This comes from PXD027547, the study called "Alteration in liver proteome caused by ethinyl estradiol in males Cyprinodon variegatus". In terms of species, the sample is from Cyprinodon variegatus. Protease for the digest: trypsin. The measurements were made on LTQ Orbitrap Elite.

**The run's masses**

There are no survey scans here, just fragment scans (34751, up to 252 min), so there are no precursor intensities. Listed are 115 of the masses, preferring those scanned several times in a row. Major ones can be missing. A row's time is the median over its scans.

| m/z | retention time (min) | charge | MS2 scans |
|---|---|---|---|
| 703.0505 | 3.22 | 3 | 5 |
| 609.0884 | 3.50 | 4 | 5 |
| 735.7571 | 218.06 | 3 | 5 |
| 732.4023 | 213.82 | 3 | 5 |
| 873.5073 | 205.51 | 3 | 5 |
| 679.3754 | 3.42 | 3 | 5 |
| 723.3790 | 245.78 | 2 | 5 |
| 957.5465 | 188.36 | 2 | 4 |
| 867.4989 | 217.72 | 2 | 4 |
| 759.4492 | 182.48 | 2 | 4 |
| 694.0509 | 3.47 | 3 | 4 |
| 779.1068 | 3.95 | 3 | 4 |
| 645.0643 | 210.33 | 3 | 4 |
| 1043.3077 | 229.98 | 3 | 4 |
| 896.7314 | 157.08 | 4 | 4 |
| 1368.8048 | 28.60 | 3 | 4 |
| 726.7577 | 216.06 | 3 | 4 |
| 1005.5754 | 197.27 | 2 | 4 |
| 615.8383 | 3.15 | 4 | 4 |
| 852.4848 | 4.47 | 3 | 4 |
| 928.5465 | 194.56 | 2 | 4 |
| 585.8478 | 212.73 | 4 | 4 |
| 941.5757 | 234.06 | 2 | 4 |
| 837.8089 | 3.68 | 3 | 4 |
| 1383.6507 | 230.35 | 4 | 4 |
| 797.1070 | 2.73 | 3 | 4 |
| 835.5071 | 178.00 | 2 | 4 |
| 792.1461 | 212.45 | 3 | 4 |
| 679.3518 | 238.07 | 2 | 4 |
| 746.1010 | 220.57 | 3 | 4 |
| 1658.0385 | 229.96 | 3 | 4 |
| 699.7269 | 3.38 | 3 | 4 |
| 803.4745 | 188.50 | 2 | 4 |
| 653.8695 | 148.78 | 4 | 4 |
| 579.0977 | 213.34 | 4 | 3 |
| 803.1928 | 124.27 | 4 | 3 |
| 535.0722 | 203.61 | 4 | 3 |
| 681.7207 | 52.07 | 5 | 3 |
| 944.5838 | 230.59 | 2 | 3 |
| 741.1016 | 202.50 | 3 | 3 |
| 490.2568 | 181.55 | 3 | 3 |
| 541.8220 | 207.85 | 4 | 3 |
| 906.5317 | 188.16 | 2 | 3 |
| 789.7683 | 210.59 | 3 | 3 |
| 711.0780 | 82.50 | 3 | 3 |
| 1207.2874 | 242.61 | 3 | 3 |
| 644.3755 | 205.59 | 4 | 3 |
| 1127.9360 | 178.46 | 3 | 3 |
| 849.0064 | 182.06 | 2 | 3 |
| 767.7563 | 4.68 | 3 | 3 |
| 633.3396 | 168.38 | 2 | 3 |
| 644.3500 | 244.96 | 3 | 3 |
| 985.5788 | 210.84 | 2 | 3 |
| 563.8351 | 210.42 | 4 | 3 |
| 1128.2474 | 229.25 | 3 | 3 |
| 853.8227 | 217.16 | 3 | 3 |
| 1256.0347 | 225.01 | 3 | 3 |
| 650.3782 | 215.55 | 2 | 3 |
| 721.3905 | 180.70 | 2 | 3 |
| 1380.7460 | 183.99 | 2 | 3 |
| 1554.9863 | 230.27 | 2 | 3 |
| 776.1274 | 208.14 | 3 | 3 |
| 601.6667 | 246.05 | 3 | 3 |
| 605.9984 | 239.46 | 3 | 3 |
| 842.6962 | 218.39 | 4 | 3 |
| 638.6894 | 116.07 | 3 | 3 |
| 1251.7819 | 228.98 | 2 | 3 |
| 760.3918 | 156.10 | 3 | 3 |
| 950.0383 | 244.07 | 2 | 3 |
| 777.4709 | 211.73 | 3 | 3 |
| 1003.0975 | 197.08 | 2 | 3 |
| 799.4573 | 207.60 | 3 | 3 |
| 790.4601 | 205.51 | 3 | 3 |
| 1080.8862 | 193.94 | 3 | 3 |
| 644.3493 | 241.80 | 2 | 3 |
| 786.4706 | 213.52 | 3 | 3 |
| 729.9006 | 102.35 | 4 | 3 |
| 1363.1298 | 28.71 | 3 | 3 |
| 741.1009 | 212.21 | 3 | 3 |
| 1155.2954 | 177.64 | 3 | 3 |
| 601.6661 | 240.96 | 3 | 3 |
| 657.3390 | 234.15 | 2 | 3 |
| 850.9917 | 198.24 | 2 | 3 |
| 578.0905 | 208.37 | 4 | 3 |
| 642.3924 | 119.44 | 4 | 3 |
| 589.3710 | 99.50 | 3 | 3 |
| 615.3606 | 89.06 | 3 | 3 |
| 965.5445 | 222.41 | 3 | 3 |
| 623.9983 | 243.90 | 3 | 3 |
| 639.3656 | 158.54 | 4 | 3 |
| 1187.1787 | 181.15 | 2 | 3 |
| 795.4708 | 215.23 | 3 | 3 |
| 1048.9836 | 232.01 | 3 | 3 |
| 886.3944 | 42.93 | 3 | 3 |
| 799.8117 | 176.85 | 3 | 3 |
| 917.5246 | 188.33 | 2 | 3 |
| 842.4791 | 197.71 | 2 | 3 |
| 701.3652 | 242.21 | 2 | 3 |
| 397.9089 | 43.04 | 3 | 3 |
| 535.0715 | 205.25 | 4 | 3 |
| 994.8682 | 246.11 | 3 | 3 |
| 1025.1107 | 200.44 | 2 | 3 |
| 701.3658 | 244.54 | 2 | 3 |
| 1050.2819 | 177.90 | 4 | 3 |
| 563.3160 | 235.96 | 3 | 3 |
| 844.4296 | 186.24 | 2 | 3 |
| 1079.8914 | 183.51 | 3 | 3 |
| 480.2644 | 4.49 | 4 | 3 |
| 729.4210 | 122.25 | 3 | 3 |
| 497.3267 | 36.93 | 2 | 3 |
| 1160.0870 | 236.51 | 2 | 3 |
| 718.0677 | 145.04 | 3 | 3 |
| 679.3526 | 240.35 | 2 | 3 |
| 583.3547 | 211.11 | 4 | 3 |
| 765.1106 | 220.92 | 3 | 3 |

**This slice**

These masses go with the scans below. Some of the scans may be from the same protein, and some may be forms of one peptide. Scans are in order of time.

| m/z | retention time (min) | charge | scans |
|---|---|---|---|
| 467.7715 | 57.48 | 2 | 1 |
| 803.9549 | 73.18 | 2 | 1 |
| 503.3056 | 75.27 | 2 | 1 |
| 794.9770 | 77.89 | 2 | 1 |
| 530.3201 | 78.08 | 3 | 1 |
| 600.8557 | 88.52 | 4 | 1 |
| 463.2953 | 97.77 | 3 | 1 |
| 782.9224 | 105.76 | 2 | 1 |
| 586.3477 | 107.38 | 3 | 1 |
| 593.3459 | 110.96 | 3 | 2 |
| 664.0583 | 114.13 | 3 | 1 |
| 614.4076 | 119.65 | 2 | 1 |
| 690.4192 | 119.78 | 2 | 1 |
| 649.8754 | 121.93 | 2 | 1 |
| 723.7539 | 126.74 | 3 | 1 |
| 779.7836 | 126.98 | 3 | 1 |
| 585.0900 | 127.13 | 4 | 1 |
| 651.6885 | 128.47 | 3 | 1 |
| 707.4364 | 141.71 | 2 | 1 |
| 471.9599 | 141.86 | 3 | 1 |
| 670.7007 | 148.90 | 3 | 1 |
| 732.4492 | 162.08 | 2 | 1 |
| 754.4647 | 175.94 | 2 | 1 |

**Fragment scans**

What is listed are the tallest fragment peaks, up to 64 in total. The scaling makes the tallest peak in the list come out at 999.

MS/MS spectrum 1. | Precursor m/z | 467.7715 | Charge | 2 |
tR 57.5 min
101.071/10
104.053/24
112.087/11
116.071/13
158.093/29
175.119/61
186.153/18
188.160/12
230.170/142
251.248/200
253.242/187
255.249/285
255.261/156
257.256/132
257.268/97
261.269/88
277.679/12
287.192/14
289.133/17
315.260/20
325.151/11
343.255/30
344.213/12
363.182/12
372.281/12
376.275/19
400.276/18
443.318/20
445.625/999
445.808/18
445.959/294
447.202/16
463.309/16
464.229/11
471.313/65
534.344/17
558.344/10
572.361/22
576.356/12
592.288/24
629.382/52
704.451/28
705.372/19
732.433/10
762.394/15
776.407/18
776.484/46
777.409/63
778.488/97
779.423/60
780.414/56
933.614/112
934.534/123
Proposed peptide: no confident match

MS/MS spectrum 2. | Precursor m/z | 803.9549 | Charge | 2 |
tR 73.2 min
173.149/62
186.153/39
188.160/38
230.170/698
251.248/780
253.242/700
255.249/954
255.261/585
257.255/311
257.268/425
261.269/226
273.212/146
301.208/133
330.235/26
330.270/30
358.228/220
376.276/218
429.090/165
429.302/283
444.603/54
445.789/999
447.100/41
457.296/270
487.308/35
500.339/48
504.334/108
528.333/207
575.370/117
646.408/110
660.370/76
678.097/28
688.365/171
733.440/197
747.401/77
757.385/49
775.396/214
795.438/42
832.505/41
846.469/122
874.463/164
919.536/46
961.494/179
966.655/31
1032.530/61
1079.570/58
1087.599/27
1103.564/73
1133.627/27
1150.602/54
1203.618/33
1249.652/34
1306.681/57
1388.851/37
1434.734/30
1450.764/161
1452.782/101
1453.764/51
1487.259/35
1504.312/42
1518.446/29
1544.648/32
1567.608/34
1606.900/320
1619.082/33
Proposed peptide: [TMT6plex]-AGVAC[Carbamidomethyl]SVSAAQK[TMT6plex]
Chance of being right: 0.99
Annotated peaks:
| m/z | ion |
|---|---|
| 230.170 | cleaved tag |
| 273.212 | a1 |
| 301.208 | b1 |
| 330.235 | a2 |
| 358.228 | b2 |
| 376.276 | y1 |
| 429.302 | a3 |
| 457.296 | b3 |
| 487.308 | y2-NH3 |
| 500.339 | a4 |
| 504.334 | y2 |
| 528.333 | b4 |
| 575.370 | y3 |
| 646.408 | y4 |
| 660.370 | a5 |
| 688.365 | b5 |
| 733.440 | y5 |
| 747.401 | a6 |
| 757.385 | b6-H2O |
| 775.396 | b6 |
| 795.438 | precursor-NH3++ |
| 832.505 | y6 |
| 846.469 | a7 |
| 874.463 | b7 |
| 919.536 | y7 |
| 961.494 | b8 |
| 1032.530 | b9 |
| 1079.570 | y8 |
| 1103.564 | b10 |
| 1150.602 | y9 |
| 1606.900 | precursor |

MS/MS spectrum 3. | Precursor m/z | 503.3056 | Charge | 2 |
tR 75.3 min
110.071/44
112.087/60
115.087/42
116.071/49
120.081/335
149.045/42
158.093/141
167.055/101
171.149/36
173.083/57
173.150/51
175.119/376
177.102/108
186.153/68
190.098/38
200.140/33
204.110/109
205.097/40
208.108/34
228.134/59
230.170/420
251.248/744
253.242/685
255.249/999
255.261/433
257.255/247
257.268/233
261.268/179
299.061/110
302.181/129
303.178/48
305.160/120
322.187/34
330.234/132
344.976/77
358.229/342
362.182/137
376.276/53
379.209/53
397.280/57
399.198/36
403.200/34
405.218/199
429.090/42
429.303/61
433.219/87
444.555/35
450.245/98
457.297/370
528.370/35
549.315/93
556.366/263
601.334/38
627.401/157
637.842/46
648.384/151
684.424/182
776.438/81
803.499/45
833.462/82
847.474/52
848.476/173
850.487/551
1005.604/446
Proposed peptide: [TMT6plex]-QVVAGFR
Chance of being right: 0.99
Annotated peaks:
| m/z | ion |
|---|---|
| 112.087 | R-NH3 immonium |
| 120.081 | F immonium |
| 158.093 | y1-NH3 |
| 175.119 | y1 |
| 228.134 | int VAG |
| 230.170 | cleaved tag |
| 305.160 | y2-NH3 |
| 322.187 | y2 |
| 330.234 | a1 |
| 358.229 | b1 |
| 362.182 | y3-NH3 |
| 379.209 | y3 |
| 429.303 | a2 |
| 433.219 | y4-NH3 |
| 450.245 | y4 |
| 457.297 | b2 |
| 528.370 | a3 |
| 549.315 | y5 |
| 556.366 | b3 |
| 627.401 | b4 |
| 648.384 | y6 |
| 684.424 | b5 |
| 1005.604 | precursor |

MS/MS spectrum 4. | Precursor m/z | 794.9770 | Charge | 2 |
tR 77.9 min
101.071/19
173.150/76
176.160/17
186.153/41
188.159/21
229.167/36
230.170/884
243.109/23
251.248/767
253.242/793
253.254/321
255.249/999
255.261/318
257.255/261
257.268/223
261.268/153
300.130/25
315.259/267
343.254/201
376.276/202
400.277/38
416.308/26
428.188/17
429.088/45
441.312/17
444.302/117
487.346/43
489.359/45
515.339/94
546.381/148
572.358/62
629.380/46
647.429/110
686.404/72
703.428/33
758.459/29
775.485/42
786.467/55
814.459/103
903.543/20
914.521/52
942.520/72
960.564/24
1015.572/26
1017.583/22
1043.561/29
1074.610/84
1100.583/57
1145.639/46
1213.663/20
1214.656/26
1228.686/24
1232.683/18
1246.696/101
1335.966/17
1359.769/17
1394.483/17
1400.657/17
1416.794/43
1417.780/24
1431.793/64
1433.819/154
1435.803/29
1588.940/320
Proposed peptide: [TMT6plex]-ITAGGGQQTGIK[TMT6plex]
Chance of being right: 0.99
Annotated peaks:
| m/z | ion |
|---|---|
| 101.071 | Q immonium |
| 230.170 | cleaved tag |
| 243.109 | int GGQ |
| 300.130 | int GGGQ |
| 315.259 | a1 |
| 343.254 | b1 |
| 376.276 | y1 |
| 416.308 | a2 |
| 444.302 | b2 |
| 487.346 | a3 |
| 489.359 | y2 |
| 515.339 | b3 |
| 546.381 | y3 |
| 572.358 | b4 |
| 629.380 | b5 |
| 647.429 | y4 |
| 686.404 | b6 |
| 758.459 | y5-NH3 |
| 775.485 | y5 |
| 786.467 | precursor-NH3++ |
| 814.459 | b7 |
| 903.543 | y6 |
| 914.521 | a8 |
| 942.520 | b8 |
| 960.564 | y7 |
| 1015.572 | a9 |
| 1017.583 | y8 |
| 1043.561 | b9 |
| 1074.610 | y9 |
| 1100.583 | b10 |
| 1145.639 | y10 |
| 1213.663 | b11 |
| 1214.656 | b11 13C |
| 1228.686 | y11-H2O |
| 1246.696 | y11 |
| 1588.940 | precursor |

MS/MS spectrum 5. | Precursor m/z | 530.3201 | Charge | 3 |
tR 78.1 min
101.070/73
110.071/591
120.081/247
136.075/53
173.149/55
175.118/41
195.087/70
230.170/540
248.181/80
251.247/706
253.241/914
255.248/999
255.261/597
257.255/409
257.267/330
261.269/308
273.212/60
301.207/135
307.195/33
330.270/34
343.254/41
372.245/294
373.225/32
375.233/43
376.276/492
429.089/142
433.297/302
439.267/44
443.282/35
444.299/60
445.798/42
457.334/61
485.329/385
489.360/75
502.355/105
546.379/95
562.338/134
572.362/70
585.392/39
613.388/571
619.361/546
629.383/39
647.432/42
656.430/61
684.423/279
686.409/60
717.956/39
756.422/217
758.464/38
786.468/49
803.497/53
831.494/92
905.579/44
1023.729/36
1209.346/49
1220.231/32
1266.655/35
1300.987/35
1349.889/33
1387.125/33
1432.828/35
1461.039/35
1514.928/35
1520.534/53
Same neutral mass as scan 4, in a different charge state and at about the same time. The peaks in common include scan 4's b2, b4, b5, b6, y1, y2, y3 and y4.
Proposed peptide: [TMT6plex]-ITAGGGQQTGIK[TMT6plex]
Chance of being right: 0.90
Annotated peaks:
| m/z | ion |
|---|---|
| 101.070 | Q immonium |
| 230.170 | cleaved tag |
| 343.254 | b1 |
| 376.276 | y1 |
| 444.299 | b2 |
| 489.360 | y2 |
| 546.379 | y3 |
| 572.362 | b4 |
| 629.383 | b5 |
| 647.432 | y4 |
| 686.409 | b6 |
| 758.464 | y5-NH3 |

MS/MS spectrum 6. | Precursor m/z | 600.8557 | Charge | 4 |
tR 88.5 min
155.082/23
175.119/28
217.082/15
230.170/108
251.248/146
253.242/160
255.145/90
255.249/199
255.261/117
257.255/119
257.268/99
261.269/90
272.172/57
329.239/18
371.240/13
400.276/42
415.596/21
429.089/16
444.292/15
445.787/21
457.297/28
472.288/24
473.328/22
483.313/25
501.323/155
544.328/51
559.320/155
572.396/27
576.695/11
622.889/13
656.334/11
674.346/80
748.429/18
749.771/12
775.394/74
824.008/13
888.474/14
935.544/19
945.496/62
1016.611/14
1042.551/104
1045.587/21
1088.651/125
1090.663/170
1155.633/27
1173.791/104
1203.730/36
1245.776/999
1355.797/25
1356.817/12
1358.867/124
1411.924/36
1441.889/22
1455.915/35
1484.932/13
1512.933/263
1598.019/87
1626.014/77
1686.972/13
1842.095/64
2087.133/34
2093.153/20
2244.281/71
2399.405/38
Proposed peptide: [TMT6plex]-K[TMT6plex]GEK[TMT6plex]DIPGLTDSTVPR
Chance of being right: 0.99
Annotated peaks:
| m/z | ion |
|---|---|
| 155.082 | int PG |
| 175.119 | y1 |
| 217.082 | int TD |
| 230.170 | cleaved tag |
| 255.145 | y2-NH3 |
| 272.172 | y2 |
| 371.240 | y3 |
| 472.288 | y4 |
| 544.328 | int GEK[TMT6plex] |
| 559.320 | y5 |
| 656.334 | y6-H2O |
| 674.346 | y6 |
| 775.394 | y7 |
| 888.474 | y8 |
| 945.496 | y9 |
| 1042.551 | y10 |
| 1155.633 | y11 |
| 1245.776 | b5 |
| 1358.867 | b6 |
| 1455.915 | b7 |
| 1484.932 | a8 |
| 1512.933 | b8 |
| 1598.019 | a9 |
| 1626.014 | b9 |
| 1842.095 | b11 |

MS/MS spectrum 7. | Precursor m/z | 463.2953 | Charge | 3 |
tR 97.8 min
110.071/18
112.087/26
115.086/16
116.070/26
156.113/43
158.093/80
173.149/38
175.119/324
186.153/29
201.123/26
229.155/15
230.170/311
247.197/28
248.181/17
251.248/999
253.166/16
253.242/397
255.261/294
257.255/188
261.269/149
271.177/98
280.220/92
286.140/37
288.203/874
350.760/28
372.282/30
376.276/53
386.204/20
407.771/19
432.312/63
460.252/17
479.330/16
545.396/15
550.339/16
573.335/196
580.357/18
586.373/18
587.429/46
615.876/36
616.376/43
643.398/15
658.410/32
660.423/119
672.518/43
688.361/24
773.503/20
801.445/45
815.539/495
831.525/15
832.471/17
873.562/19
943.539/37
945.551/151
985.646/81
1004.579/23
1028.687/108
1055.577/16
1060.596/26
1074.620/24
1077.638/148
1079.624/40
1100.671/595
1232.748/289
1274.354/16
Proposed peptide: [TMT6plex]-K[TMT6plex]LDLGDLR
Chance of being right: 0.99
Annotated peaks:
| m/z | ion |
|---|---|
| 112.087 | R-NH3 immonium |
| 158.093 | y1-NH3 |
| 175.119 | y1 |
| 230.170 | cleaved tag |
| 271.177 | y2-NH3 |
| 286.140 | int DLG |
| 288.203 | y2 |
| 350.760 | b2++ |
| 386.204 | y3-NH3 |
| 460.252 | y4 |
| 573.335 | y5 |
| 587.429 | b1 |
| 672.518 | a2 |
| 688.361 | y6 |
| 801.445 | y7 |
| 815.539 | b3 |
| 985.646 | b5 |
| 1100.671 | b6 |

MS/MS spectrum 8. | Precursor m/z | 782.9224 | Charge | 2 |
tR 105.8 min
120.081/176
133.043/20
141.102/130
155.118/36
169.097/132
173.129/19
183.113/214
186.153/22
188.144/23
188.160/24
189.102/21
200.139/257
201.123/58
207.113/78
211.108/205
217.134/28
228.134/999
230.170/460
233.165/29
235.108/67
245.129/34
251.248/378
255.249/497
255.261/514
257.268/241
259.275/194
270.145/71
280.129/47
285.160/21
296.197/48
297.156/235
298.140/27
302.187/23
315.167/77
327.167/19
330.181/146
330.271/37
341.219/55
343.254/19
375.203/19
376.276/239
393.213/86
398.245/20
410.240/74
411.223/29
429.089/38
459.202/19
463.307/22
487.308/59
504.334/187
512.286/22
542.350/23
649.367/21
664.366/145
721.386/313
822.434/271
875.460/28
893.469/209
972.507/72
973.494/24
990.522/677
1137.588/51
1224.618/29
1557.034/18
Proposed peptide: LNISFPATGC[Carbamidomethyl]QK[TMT6plex]
Chance of being right: 0.99
Annotated peaks:
| m/z | ion |
|---|---|
| 120.081 | F immonium |
| 133.043 | C(cam) immonium |
| 141.102 | int PA-CO |
| 169.097 | int PA |
| 173.129 | int IS-CO |
| 183.113 | int IS-H2O |
| 200.139 | a2 |
| 201.123 | int IS |
| 207.113 | int SF-CO |
| 211.108 | b2-NH3 |
| 217.134 | int FP-CO |
| 228.134 | b2 |
| 230.170 | cleaved tag |
| 235.108 | int SF |
| 245.129 | int FP |
| 270.145 | int PAT |
| 297.156 | int NIS-H2O |
| 315.167 | int NIS |
| 327.167 | int PATG |
| 341.219 | b3 |
| 376.276 | y1 |
| 410.240 | b4-H2O |
| 411.223 | b4-NH3 |
| 487.308 | y2-NH3 |
| 504.334 | y2 |
| 664.366 | y3 |
| 721.386 | y4 |
| 822.434 | y5 |
| 875.460 | y6-H2O |
| 893.469 | y6 |
| 972.507 | y7-H2O |
| 973.494 | y7-NH3 |
| 990.522 | y7 |
| 1137.588 | y8 |
| 1224.618 | y9 |

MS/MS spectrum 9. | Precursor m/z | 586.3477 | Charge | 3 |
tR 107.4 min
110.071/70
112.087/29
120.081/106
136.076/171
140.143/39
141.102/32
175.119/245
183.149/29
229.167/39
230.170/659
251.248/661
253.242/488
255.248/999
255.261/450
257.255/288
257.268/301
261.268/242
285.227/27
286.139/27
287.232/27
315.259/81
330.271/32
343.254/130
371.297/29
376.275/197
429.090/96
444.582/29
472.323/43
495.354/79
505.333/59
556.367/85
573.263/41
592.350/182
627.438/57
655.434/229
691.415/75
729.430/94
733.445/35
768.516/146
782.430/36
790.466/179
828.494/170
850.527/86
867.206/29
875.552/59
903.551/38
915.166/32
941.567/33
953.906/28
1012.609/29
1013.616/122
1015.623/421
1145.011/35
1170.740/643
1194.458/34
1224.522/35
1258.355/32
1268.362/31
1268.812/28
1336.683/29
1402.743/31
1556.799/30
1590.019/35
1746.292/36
Proposed peptide: K[TMT6plex]FLDGIYVSEK[TMT6plex]
Chance of being right: 0.80
Next best: [TMT6plex]-KFLDGIYVSEK[TMT6plex] (confidence 0.05)
Annotated peaks for the first candidate:
| m/z | ion |
|---|---|
| 120.081 | F immonium |
| 136.076 | Y immonium |
| 230.170 | cleaved tag |
| 330.271 | a1 |
| 376.275 | y1 |
| 505.333 | b2 |
| 592.350 | y3 |
| 691.415 | y4 |
| 733.445 | b4 |
| 790.466 | b5 |
| 875.552 | a6 |
| 903.551 | b6 |

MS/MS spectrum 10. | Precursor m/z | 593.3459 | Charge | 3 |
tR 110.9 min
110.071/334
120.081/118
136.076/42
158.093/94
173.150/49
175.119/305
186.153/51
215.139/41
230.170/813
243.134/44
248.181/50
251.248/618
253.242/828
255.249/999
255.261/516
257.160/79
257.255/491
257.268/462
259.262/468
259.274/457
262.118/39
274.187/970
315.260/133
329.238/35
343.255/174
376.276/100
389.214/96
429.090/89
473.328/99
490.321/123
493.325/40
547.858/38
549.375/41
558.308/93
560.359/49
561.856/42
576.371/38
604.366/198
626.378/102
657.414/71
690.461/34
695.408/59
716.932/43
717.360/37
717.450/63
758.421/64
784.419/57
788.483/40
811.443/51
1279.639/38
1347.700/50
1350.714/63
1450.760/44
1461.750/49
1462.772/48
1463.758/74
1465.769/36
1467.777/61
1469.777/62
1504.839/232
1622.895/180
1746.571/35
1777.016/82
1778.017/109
Proposed peptide: [TMT6plex]-LFNLAK[TMT6plex]EDDVR
Chance of being right: 0.99
Annotated peaks:
| m/z | ion |
|---|---|
| 120.081 | F immonium |
| 158.093 | y1-NH3 |
| 175.119 | y1 |
| 230.170 | cleaved tag |
| 257.160 | y2-NH3 |
| 274.187 | y2 |
| 315.260 | a1 |
| 343.255 | b1 |
| 389.214 | y3 |
| 490.321 | b2 |
| 576.371 | a3 |
| 604.366 | b3 |
| 695.408 | b8++ |
| 717.360 | int K[TMT6plex]EDD |
| 717.450 | b4 |
| 788.483 | b5 |
| 1504.839 | b9 |
| 1778.017 | precursor |

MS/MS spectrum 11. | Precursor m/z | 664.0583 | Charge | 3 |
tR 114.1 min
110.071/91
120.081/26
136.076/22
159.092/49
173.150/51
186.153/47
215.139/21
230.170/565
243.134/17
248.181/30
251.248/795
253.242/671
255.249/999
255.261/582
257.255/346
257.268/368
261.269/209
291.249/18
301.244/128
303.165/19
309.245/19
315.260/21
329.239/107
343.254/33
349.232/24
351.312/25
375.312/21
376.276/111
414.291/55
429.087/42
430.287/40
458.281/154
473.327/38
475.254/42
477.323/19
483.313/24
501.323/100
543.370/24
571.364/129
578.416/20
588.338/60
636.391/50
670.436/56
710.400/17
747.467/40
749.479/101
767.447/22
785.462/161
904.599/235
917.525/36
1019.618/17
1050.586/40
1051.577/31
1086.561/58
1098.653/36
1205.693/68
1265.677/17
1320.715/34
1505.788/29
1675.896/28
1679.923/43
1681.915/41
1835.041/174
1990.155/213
Proposed peptide: [TMT6plex]-VELVDWDGNK[TMT6plex]K[TMT6plex]
Chance of being right: 0.99
Annotated peaks:
| m/z | ion |
|---|---|
| 159.092 | W immonium |
| 230.170 | cleaved tag |
| 301.244 | a1 |
| 329.239 | b1 |
| 376.276 | y1 |
| 430.287 | a2 |
| 458.281 | b2 |
| 543.370 | a3 |
| 571.364 | b3 |
| 670.436 | b4 |
| 710.400 | y8++ |
| 767.447 | b5-H2O |
| 785.462 | b5 |
| 904.599 | y4 |
| 1019.618 | y5 |
| 1086.561 | b7 |
| 1205.693 | y6 |
| 1320.715 | y7 |
| 1990.155 | precursor |

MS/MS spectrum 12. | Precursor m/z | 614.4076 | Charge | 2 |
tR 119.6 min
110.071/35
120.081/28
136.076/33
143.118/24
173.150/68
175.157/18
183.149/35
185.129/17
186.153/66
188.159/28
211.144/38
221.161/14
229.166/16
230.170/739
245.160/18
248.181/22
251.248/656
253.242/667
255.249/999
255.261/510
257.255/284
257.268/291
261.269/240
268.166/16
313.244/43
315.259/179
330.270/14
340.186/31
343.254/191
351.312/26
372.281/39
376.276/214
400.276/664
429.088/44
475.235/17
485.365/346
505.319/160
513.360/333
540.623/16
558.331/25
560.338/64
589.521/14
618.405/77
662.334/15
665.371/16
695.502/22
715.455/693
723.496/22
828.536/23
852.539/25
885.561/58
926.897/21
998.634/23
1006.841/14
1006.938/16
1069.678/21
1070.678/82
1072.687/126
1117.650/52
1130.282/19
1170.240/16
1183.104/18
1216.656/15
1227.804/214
Proposed peptide: [TMT6plex]-LGIPLEK[TMT6plex]
Chance of being right: 0.99
Annotated peaks:
| m/z | ion |
|---|---|
| 230.170 | cleaved tag |
| 268.166 | int GIP |
| 315.259 | a1 |
| 340.186 | int PLE |
| 343.254 | b1 |
| 372.281 | a2 |
| 376.276 | y1 |
| 400.276 | b2 |
| 485.365 | a3 |
| 505.319 | y2 |
| 513.360 | b3 |
| 618.405 | y3 |
| 695.502 | a5 |
| 715.455 | y4 |
| 723.496 | b5 |
| 828.536 | y5 |
| 852.539 | b6 |
| 885.561 | y6 |
| 1227.804 | precursor |

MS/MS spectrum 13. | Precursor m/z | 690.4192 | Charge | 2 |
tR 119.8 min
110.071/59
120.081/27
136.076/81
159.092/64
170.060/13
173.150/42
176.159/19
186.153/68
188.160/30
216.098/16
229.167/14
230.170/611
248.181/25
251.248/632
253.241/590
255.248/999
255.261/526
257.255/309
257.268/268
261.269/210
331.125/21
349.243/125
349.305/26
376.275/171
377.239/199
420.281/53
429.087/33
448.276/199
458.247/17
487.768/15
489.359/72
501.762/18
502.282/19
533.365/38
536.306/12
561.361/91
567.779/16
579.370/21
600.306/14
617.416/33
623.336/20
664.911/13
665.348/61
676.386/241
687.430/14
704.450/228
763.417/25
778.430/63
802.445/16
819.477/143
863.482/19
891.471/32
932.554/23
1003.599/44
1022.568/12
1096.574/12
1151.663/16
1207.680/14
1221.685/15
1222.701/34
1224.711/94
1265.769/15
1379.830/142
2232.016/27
Proposed peptide: [TMT6plex]-FALN[Deamidated]SQLK[TMT6plex]
Chance of being right: 0.99
Annotated peaks:
| m/z | ion |
|---|---|
| 120.081 | F immonium |
| 230.170 | cleaved tag |
| 331.125 | int N[Deamidated]SQ |
| 349.243 | a1 |
| 376.275 | y1 |
| 377.239 | b1 |
| 420.281 | a2 |
| 448.276 | b2 |
| 489.359 | y2 |
| 533.365 | a3 |
| 561.361 | b3 |
| 617.416 | y3 |
| 676.386 | b4 |
| 687.430 | y4-NH3 |
| 704.450 | y4 |
| 763.417 | b5 |
| 802.445 | y5-NH3 |
| 819.477 | y5 |
| 863.482 | a6 |
| 891.471 | b6 |
| 932.554 | y6 |
| 1003.599 | y7 |
| 1379.830 | precursor |

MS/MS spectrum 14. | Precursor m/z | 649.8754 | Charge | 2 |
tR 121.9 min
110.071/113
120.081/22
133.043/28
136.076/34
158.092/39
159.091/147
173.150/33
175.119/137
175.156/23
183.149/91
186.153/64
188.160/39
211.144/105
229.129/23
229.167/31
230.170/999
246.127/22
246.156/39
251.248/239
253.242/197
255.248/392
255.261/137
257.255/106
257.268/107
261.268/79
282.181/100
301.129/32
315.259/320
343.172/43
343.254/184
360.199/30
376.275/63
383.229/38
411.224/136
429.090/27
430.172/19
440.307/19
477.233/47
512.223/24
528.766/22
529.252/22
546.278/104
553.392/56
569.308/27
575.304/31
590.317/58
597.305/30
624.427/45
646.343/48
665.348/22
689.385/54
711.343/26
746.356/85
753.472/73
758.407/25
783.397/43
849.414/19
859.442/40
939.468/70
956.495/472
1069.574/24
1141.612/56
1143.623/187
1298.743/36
Proposed peptide: [TMT6plex]-IPLAEWNAR
Chance of being right: 0.99
Annotated peaks:
| m/z | ion |
|---|---|
| 158.092 | y1-NH3 |
| 159.091 | W immonium |
| 175.119 | y1 |
| 229.129 | y2-NH3 |
| 230.170 | cleaved tag |
| 246.156 | y2 |
| 282.181 | int PLA |
| 315.259 | a1 |
| 343.172 | y3-NH3 |
| 343.254 | b1 |
| 360.199 | y3 |
| 411.224 | int PLAE |
| 430.172 | int EWN |
| 440.307 | b2 |
| 529.252 | y4-NH3 |
| 546.278 | y4 |
| 553.392 | b3 |
| 597.305 | int PLAEW |
| 624.427 | b4 |
| 711.343 | int PLAEWN |
| 746.356 | y6 |
| 753.472 | b5 |
| 859.442 | y7 |
| 939.468 | y8-NH3 |
| 956.495 | y8 |
| 1298.743 | precursor |

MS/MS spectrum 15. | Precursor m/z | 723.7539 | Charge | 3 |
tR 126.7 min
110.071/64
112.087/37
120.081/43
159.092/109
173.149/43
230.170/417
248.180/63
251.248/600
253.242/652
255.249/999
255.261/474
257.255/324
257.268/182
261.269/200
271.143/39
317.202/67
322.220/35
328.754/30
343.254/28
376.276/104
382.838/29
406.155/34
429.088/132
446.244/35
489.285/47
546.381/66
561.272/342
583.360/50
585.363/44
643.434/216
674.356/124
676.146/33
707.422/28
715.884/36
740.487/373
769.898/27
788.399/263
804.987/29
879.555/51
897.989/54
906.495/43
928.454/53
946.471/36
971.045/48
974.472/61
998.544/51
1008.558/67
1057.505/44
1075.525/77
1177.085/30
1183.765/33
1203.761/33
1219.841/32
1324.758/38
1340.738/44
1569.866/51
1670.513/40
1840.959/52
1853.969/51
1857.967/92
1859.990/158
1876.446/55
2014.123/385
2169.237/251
Proposed peptide: [TMT6plex]-SEDINWTVVRPPGLK[TMT6plex]
Chance of being right: 0.99
Annotated peaks:
| m/z | ion |
|---|---|
| 112.087 | R-NH3 immonium |
| 159.092 | W immonium |
| 230.170 | cleaved tag |
| 317.202 | b1 |
| 322.220 | y4++ |
| 376.276 | y1 |
| 446.244 | b2 |
| 546.381 | y3 |
| 561.272 | b3 |
| 643.434 | y4 |
| 674.356 | b4 |
| 740.487 | y5 |
| 788.399 | b5 |
| 804.987 | y12++ |
| 879.555 | y6-NH3 |
| 974.472 | b6 |
| 1057.505 | b7-H2O |
| 1075.525 | b7 |
| 2169.237 | precursor |

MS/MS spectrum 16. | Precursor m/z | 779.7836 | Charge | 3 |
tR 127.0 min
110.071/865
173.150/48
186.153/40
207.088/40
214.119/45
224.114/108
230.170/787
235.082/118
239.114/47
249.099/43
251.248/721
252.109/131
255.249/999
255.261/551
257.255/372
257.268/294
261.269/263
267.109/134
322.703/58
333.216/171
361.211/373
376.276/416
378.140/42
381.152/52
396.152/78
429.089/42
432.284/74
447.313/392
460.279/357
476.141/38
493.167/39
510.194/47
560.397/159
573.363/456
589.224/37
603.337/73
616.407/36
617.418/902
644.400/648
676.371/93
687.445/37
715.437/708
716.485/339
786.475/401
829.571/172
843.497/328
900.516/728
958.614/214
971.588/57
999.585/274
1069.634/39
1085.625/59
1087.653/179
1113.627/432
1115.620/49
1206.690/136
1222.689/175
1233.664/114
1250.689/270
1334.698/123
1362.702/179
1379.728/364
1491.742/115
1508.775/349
Proposed peptide: [TMT6plex]-MVLAAAGGVNHEELVGLAK[TMT6plex]
Chance of being right: 0.99
Annotated peaks:
| m/z | ion |
|---|---|
| 110.071 | H immonium |
| 214.119 | int VN |
| 224.114 | int NH-CO |
| 230.170 | cleaved tag |
| 239.114 | int HE-CO |
| 249.099 | int HE-H2O |
| 252.109 | int NH |
| 267.109 | int HE |
| 333.216 | a1 |
| 361.211 | b1 |
| 376.276 | y1 |
| 378.140 | int HEE-H2O |
| 381.152 | int NHE |
| 396.152 | int HEE |
| 432.284 | a2 |
| 447.313 | y2 |
| 460.279 | b2 |
| 510.194 | int NHEE |
| 560.397 | y3 |
| 573.363 | b3 |
| 616.407 | a4 |
| 617.418 | y4 |
| 644.400 | b4 |
| 687.445 | a5 |
| 715.437 | b5 |
| 716.485 | y5 |
| 786.475 | b6 |
| 829.571 | y6 |
| 843.497 | b7 |
| 900.516 | b8 |
| 958.614 | y7 |
| 971.588 | a9 |
| 999.585 | b9 |
| 1087.653 | y8 |
| 1113.627 | b10 |
| 1222.689 | a11 |
| 1233.664 | b11-NH3 |
| 1250.689 | b11 |
| 1362.702 | b12-NH3 |
| 1379.728 | b12 |
| 1491.742 | b13-NH3 |
| 1508.775 | b13 |

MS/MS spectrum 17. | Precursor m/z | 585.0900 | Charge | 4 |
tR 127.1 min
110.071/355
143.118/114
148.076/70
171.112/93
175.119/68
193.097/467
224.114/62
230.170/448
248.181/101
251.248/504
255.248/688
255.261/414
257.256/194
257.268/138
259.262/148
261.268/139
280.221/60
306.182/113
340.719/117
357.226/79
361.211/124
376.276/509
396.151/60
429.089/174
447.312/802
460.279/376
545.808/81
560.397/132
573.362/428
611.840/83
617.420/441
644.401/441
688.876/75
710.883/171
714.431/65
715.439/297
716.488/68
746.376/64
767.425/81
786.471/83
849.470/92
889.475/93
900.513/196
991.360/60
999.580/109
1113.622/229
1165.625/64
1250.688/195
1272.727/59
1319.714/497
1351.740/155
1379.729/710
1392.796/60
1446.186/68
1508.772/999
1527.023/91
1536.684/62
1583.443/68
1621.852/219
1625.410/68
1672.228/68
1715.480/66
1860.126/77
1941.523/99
The same neutral mass as scan 16, at another charge and at about the same time. Recurring here: that scan's b11, b12, b13, y1, y2, y3, y4 and y5.
Proposed peptide: [TMT6plex]-MVLAAAGGVNHEELVGLAK[TMT6plex]
Chance of being right: 0.99
Annotated peaks:
| m/z | ion |
|---|---|
| 110.071 | H immonium |
| 143.118 | int GL-CO |
| 171.112 | int GL |
| 230.170 | cleaved tag |
| 361.211 | b1 |
| 376.276 | y1 |
| 396.151 | int HEE |
| 447.312 | y2 |
| 460.279 | b2 |
| 560.397 | y3 |
| 573.362 | b3 |
| 617.420 | y4 |
| 644.401 | b4 |
| 715.439 | b5 |
| 716.488 | y5 |
| 746.376 | b13-NH3++ |
| 767.425 | y13-H2O++ |
| 786.471 | b6 |
| 889.475 | b16++ |
| 900.513 | b8 |
| 999.580 | b9 |
| 1113.622 | b10 |
| 1250.688 | b11 |
| 1351.740 | a12 |
| 1379.729 | b12 |
| 1508.772 | b13 |
| 1621.852 | b14 |

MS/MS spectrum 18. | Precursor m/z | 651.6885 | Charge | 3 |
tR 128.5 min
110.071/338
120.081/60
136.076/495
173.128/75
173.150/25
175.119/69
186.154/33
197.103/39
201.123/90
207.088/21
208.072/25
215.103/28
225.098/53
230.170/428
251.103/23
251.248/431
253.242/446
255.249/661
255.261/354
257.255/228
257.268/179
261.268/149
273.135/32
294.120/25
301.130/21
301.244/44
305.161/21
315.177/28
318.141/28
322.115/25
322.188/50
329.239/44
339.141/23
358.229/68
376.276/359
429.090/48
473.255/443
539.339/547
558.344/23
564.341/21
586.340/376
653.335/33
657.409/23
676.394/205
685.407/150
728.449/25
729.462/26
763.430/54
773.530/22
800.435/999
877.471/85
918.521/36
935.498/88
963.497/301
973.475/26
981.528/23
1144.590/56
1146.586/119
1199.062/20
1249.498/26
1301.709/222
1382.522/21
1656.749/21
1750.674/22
Proposed peptide: [TMT6plex]-QDLVDYINSHYK[TMT6plex]
Chance of being right: 0.99
Annotated peaks:
| m/z | ion |
|---|---|
| 110.071 | H immonium |
| 136.076 | Y immonium |
| 197.103 | int SH-CO |
| 207.088 | int SH-H2O |
| 215.103 | int VD |
| 225.098 | int SH |
| 230.170 | cleaved tag |
| 273.135 | int HY-CO |
| 301.130 | int HY |
| 339.141 | int NSH |
| 358.229 | b1 |
| 376.276 | y1 |
| 473.255 | b2 |
| 539.339 | y2 |
| 558.344 | a3 |
| 586.340 | b3 |
| 657.409 | a4 |
| 676.394 | y3 |
| 685.407 | b4 |
| 763.430 | y4 |
| 800.435 | b5 |
| 877.471 | y5 |
| 935.498 | a6 |
| 963.497 | b6 |

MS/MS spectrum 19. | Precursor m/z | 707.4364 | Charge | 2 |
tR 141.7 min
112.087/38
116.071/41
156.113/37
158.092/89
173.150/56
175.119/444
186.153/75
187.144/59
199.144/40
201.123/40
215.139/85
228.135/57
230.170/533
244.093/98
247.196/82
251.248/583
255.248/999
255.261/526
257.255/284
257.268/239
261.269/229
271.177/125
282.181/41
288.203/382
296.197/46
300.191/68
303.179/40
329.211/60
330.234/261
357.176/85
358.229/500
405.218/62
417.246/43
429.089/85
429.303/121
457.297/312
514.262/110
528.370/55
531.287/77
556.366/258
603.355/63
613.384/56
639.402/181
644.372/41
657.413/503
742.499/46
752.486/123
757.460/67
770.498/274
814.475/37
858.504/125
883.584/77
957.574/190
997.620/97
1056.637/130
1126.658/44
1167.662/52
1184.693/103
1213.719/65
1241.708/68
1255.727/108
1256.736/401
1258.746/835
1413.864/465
Proposed peptide: [TMT6plex]-QVVTLLNELR
Chance of being right: 0.99
Annotated peaks:
| m/z | ion |
|---|---|
| 112.087 | R-NH3 immonium |
| 158.092 | y1-NH3 |
| 175.119 | y1 |
| 187.144 | int TL-CO |
| 199.144 | int VV |
| 201.123 | int VT |
| 215.139 | int TL |
| 228.135 | int LN |
| 230.170 | cleaved tag |
| 244.093 | int NE |
| 271.177 | y2-NH3 |
| 282.181 | int VVT-H2O |
| 288.203 | y2 |
| 300.191 | int VVT |
| 330.234 | a1 |
| 357.176 | int LNE |
| 358.229 | b1 |
| 417.246 | y3 |
| 429.303 | a2 |
| 457.297 | b2 |
| 514.262 | y4-NH3 |
| 528.370 | a3 |
| 531.287 | y4 |
| 556.366 | b3 |
| 639.402 | b4-H2O |
| 644.372 | y5 |
| 657.413 | b4 |
| 742.499 | a5 |
| 752.486 | b5-H2O |
| 757.460 | y6 |
| 770.498 | b5 |
| 858.504 | y7 |
| 883.584 | b6 |
| 957.574 | y8 |
| 997.620 | b7 |
| 1056.637 | y9 |
| 1126.658 | b8 |
| 1413.864 | precursor |

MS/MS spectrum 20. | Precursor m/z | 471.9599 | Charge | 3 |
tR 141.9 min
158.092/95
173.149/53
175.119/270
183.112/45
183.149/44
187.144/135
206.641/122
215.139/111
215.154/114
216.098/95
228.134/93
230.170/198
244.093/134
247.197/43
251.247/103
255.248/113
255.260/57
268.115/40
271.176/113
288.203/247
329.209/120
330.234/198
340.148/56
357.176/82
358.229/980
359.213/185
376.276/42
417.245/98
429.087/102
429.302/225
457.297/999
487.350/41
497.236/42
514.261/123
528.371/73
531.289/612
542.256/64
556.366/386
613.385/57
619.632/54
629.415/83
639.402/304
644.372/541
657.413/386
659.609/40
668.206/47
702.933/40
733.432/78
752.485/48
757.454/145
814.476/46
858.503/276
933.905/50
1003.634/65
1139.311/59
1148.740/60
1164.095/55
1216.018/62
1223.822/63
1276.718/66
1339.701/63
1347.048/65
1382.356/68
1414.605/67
Same neutral mass as scan 19, at another charge and at about the same time. Recurring here: scan 19's b4, y1, y2, y3, y4, y5, y6 and y7.
Proposed peptide: [TMT6plex]-QVVTLLNELR
Chance of being right: 0.99
Annotated peaks:
| m/z | ion |
|---|---|
| 158.092 | y1-NH3 |
| 175.119 | y1 |
| 187.144 | int TL-CO |
| 215.139 | int TL |
| 216.098 | int NE-CO |
| 228.134 | int LN |
| 230.170 | cleaved tag |
| 244.093 | int NE |
| 271.176 | y2-NH3 |
| 288.203 | y2 |
| 330.234 | a1 |
| 357.176 | int LNE |
| 358.229 | b1 |
| 417.245 | y3 |
| 429.302 | a2 |
| 457.297 | b2 |
| 514.261 | y4-NH3 |
| 528.371 | a3 |
| 531.289 | y4 |
| 556.366 | b3 |
| 629.415 | a4 |
| 639.402 | b4-H2O |
| 644.372 | y5 |
| 657.413 | b4 |
| 752.485 | b5-H2O |
| 757.454 | y6 |
| 858.503 | y7 |

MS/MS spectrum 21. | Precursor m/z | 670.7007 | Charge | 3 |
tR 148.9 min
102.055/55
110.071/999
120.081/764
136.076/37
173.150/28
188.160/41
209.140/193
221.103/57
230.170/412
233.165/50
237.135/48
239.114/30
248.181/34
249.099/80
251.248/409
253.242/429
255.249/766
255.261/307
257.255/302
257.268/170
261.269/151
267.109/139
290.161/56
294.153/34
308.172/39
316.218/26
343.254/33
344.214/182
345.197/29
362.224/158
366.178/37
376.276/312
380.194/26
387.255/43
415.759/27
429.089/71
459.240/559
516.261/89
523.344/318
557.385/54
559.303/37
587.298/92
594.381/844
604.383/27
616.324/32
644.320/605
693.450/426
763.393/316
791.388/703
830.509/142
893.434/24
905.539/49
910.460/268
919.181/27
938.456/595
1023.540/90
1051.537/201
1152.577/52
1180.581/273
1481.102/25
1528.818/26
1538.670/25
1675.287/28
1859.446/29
Proposed peptide: [TMT6plex]-NN[Deamidated]GAGFFLEHVAFK[TMT6plex]
Chance of being right: 0.95
Next best: [TMT6plex]-N[Deamidated]NGAGFFLEHVAFK[TMT6plex] (confidence 0.05)
Annotated peaks for the first candidate:
| m/z | ion |
|---|---|
| 102.055 | E immonium |
| 110.071 | H immonium |
| 120.081 | F immonium |
| 209.140 | int HV-CO |
| 230.170 | cleaved tag |
| 237.135 | int HV |
| 239.114 | int EH-CO |
| 249.099 | int EH-H2O |
| 267.109 | int EH |
| 308.172 | int HVA |
| 316.218 | a1 |
| 344.214 | b1 |
| 366.178 | int EHV |
| 376.276 | y1 |
| 380.194 | int LEH |
| 415.759 | y5++ |
| 459.240 | b2 |
| 516.261 | b3 |
| 523.344 | y2 |
| 559.303 | a4 |
| 587.298 | b4 |
| 594.381 | y3 |
| 616.324 | a5 |
| 644.320 | b5 |
| 693.450 | y4 |
| 763.393 | a6 |
| 791.388 | b6 |
| 830.509 | y5 |
| 910.460 | a7 |
| 938.456 | b7 |
| 1023.540 | a8 |
| 1051.537 | b8 |
| 1180.581 | b9 |

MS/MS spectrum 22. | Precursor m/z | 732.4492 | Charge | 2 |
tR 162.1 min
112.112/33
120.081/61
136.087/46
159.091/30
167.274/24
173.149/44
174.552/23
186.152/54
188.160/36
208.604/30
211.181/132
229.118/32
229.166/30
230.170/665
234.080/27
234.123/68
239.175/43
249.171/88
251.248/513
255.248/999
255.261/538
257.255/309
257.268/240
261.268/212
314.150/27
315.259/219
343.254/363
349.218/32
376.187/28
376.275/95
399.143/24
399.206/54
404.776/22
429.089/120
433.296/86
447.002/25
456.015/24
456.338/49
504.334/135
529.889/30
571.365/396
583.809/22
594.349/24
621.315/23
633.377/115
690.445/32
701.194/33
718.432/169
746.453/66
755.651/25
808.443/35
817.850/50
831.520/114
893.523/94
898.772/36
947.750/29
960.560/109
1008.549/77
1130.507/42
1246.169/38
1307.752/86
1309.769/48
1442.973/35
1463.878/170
Proposed peptide: [TMT6plex]-LIDFLEAGK[TMT6plex]
Chance of being right: 0.99
Annotated peaks:
| m/z | ion |
|---|---|
| 120.081 | F immonium |
| 230.170 | cleaved tag |
| 315.259 | a1 |
| 343.254 | b1 |
| 376.187 | int IDF |
| 376.275 | y1 |
| 433.296 | y2 |
| 456.338 | b2 |
| 504.334 | y3 |
| 571.365 | b3 |
| 633.377 | y4 |
| 718.432 | b4 |
| 746.453 | y5 |
| 831.520 | b5 |
| 893.523 | y6 |
| 960.560 | b6 |
| 1008.549 | y7 |
| 1463.878 | precursor |

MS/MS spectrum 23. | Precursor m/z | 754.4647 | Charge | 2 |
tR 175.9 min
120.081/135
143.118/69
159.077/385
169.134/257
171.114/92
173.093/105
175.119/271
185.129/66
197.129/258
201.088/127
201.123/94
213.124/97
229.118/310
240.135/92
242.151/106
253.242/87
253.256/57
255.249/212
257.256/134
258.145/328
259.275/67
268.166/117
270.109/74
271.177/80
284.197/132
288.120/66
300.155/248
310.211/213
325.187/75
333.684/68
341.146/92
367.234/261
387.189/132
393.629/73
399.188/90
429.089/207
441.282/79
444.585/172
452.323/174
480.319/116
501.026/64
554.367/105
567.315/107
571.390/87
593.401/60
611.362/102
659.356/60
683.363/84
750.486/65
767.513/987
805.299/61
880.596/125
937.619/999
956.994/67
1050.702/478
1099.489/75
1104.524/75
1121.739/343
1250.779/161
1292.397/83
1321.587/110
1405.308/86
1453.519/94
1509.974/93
Proposed peptide: SAVEALGLPVLGILR
Chance of being right: 0.99
Annotated peaks:
| m/z | ion |
|---|---|
| 143.118 | int AV-CO |
| 159.077 | b2 |
| 169.134 | int PV-CO |
| 171.114 | int AV |
| 173.093 | int EA-CO |
| 175.119 | y1 |
| 185.129 | int AL |
| 197.129 | int PV |
| 201.088 | int EA |
| 201.123 | int VE-CO |
| 229.118 | int VE |
| 240.135 | b3-H2O |
| 242.151 | int ALG |
| 258.145 | b3 |
| 268.166 | int GLP |
| 271.177 | y2-NH3 |
| 284.197 | int LGL |
| 300.155 | int AVE |
| 310.211 | int LPV |
| 367.234 | int GLPV |
| 387.189 | b4 |
| 441.282 | y4-NH3 |
| 480.319 | int PVLGI |
| 554.367 | y5-NH3 |
| 571.390 | y5 |
| 593.401 | int PVLGIL |
| 750.486 | y7-NH3 |
| 767.513 | y7 |
| 880.596 | y8 |
| 937.619 | y9 |
| 1050.702 | y10 |
| 1121.739 | y11 |
| 1250.779 | y12 |

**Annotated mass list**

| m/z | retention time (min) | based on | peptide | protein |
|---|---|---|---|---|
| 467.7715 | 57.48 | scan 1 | unknown | - |
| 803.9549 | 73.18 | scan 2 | [TMT6plex]-AGVAC[Carbamidomethyl]SVSAAQK[TMT6plex] | Large ribosomal subunit protein uL6 (A0A3Q2CKD1) |
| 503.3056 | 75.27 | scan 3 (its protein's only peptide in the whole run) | [TMT6plex]-QVVAGFR | Kininogen-1-like (A0A3Q2GHY2) (rests on one peptide) |
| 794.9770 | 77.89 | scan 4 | [TMT6plex]-ITAGGGQQTGIK[TMT6plex] | Fibrinogen gamma chain (A0A3Q2FUE5) |
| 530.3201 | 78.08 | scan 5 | [TMT6plex]-ITAGGGQQTGIK[TMT6plex] | Fibrinogen gamma chain (A0A3Q2FUE5) |
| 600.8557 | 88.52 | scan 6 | [TMT6plex]-K[TMT6plex]GEK[TMT6plex]DIPGLTDSTVPR | 40S ribosomal protein S6 (A0A3Q2FT16) |
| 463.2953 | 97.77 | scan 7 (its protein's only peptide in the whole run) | [TMT6plex]-K[TMT6plex]LDLGDLR | Stearoyl-CoA desaturase b (A0A3Q2D323) (rests on one peptide) |
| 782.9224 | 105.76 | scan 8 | LNISFPATGC[Carbamidomethyl]QK[TMT6plex] | 40S ribosomal protein S6 (A0A3Q2FT16) |
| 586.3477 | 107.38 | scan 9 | K[TMT6plex]FLDGIYVSEK[TMT6plex] (site uncertain) | Large ribosomal subunit protein uL6 (A0A3Q2CKD1) |
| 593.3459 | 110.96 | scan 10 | [TMT6plex]-LFNLAK[TMT6plex]EDDVR | 40S ribosomal protein S6 (A0A3Q2FT16) |
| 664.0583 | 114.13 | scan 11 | [TMT6plex]-VELVDWDGNK[TMT6plex]K[TMT6plex] | Fibrinogen gamma chain (A0A3Q2FUE5) |
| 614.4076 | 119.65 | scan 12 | [TMT6plex]-LGIPLEK[TMT6plex] | Acetyl-CoA acyltransferase 1 (A0A3Q2CLQ9) |
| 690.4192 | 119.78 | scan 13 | [TMT6plex]-FALN[Deamidated]SQLK[TMT6plex] | Acetyl-CoA acyltransferase 1 (A0A3Q2CLQ9) |
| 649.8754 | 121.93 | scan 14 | [TMT6plex]-IPLAEWNAR | Mitochondrial-processing peptidase subunit beta (A0A3Q2CQY4) |
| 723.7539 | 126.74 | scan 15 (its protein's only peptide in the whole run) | [TMT6plex]-SEDINWTVVRPPGLK[TMT6plex] | NAD(P)-binding domain-containing protein (A0A3Q2D4C1) (rests on one peptide) |
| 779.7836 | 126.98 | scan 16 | [TMT6plex]-MVLAAAGGVNHEELVGLAK[TMT6plex] | Mitochondrial-processing peptidase subunit beta (A0A3Q2CQY4) |
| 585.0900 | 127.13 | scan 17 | [TMT6plex]-MVLAAAGGVNHEELVGLAK[TMT6plex] | Mitochondrial-processing peptidase subunit beta (A0A3Q2CQY4) |
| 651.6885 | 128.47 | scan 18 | [TMT6plex]-QDLVDYINSHYK[TMT6plex] | Mitochondrial-processing peptidase subunit beta (A0A3Q2CQY4) |
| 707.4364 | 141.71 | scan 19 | [TMT6plex]-QVVTLLNELR | Acetyl-CoA acyltransferase 1 (A0A3Q2CLQ9) |
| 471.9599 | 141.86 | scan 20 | [TMT6plex]-QVVTLLNELR | Acetyl-CoA acyltransferase 1 (A0A3Q2CLQ9) |
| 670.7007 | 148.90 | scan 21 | [TMT6plex]-NN[Deamidated]GAGFFLEHVAFK[TMT6plex] (site uncertain) | Mitochondrial-processing peptidase subunit beta (A0A3Q2CQY4) |
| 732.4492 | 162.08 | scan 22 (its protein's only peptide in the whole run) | [TMT6plex]-LIDFLEAGK[TMT6plex] | RNA helicase (A0A3Q2E3A9) (rests on one peptide) |
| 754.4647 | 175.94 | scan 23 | SAVEALGLPVLGILR | Acetyl-CoA acyltransferase 1 (A0A3Q2CLQ9) |

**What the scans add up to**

- Scans 2 and 9: 2 peptides of Large ribosomal subunit protein uL6 (A0A3Q2CKD1). These scans cover residues 130-141 and 174-184 of its 192 residues.
- Scans 4, 5 and 11: 2 peptides of Fibrinogen gamma chain (A0A3Q2FUE5). These scans cover residues 268-278 and 413-424 of its 432 residues.
- Scans 6, 8 and 10: 3 peptides of 40S ribosomal protein S6 (A0A3Q2FT16). These scans cover residues 3-14, 116-131 and 144-154 of its 249 residues.
- Scans 12, 13, 19, 20 and 23: 4 peptides of Acetyl-CoA acyltransferase 1 (A0A3Q2CLQ9). These scans cover residues 203-210, 292-306, 360-366 and 387-396 of its 425 residues.
- Scans 14, 16, 17, 18 and 21: 4 peptides of Mitochondrial-processing peptidase subunit beta (A0A3Q2CQY4). These scans cover residues 84-97, 212-223, 227-245 and 400-408 of its 456 residues.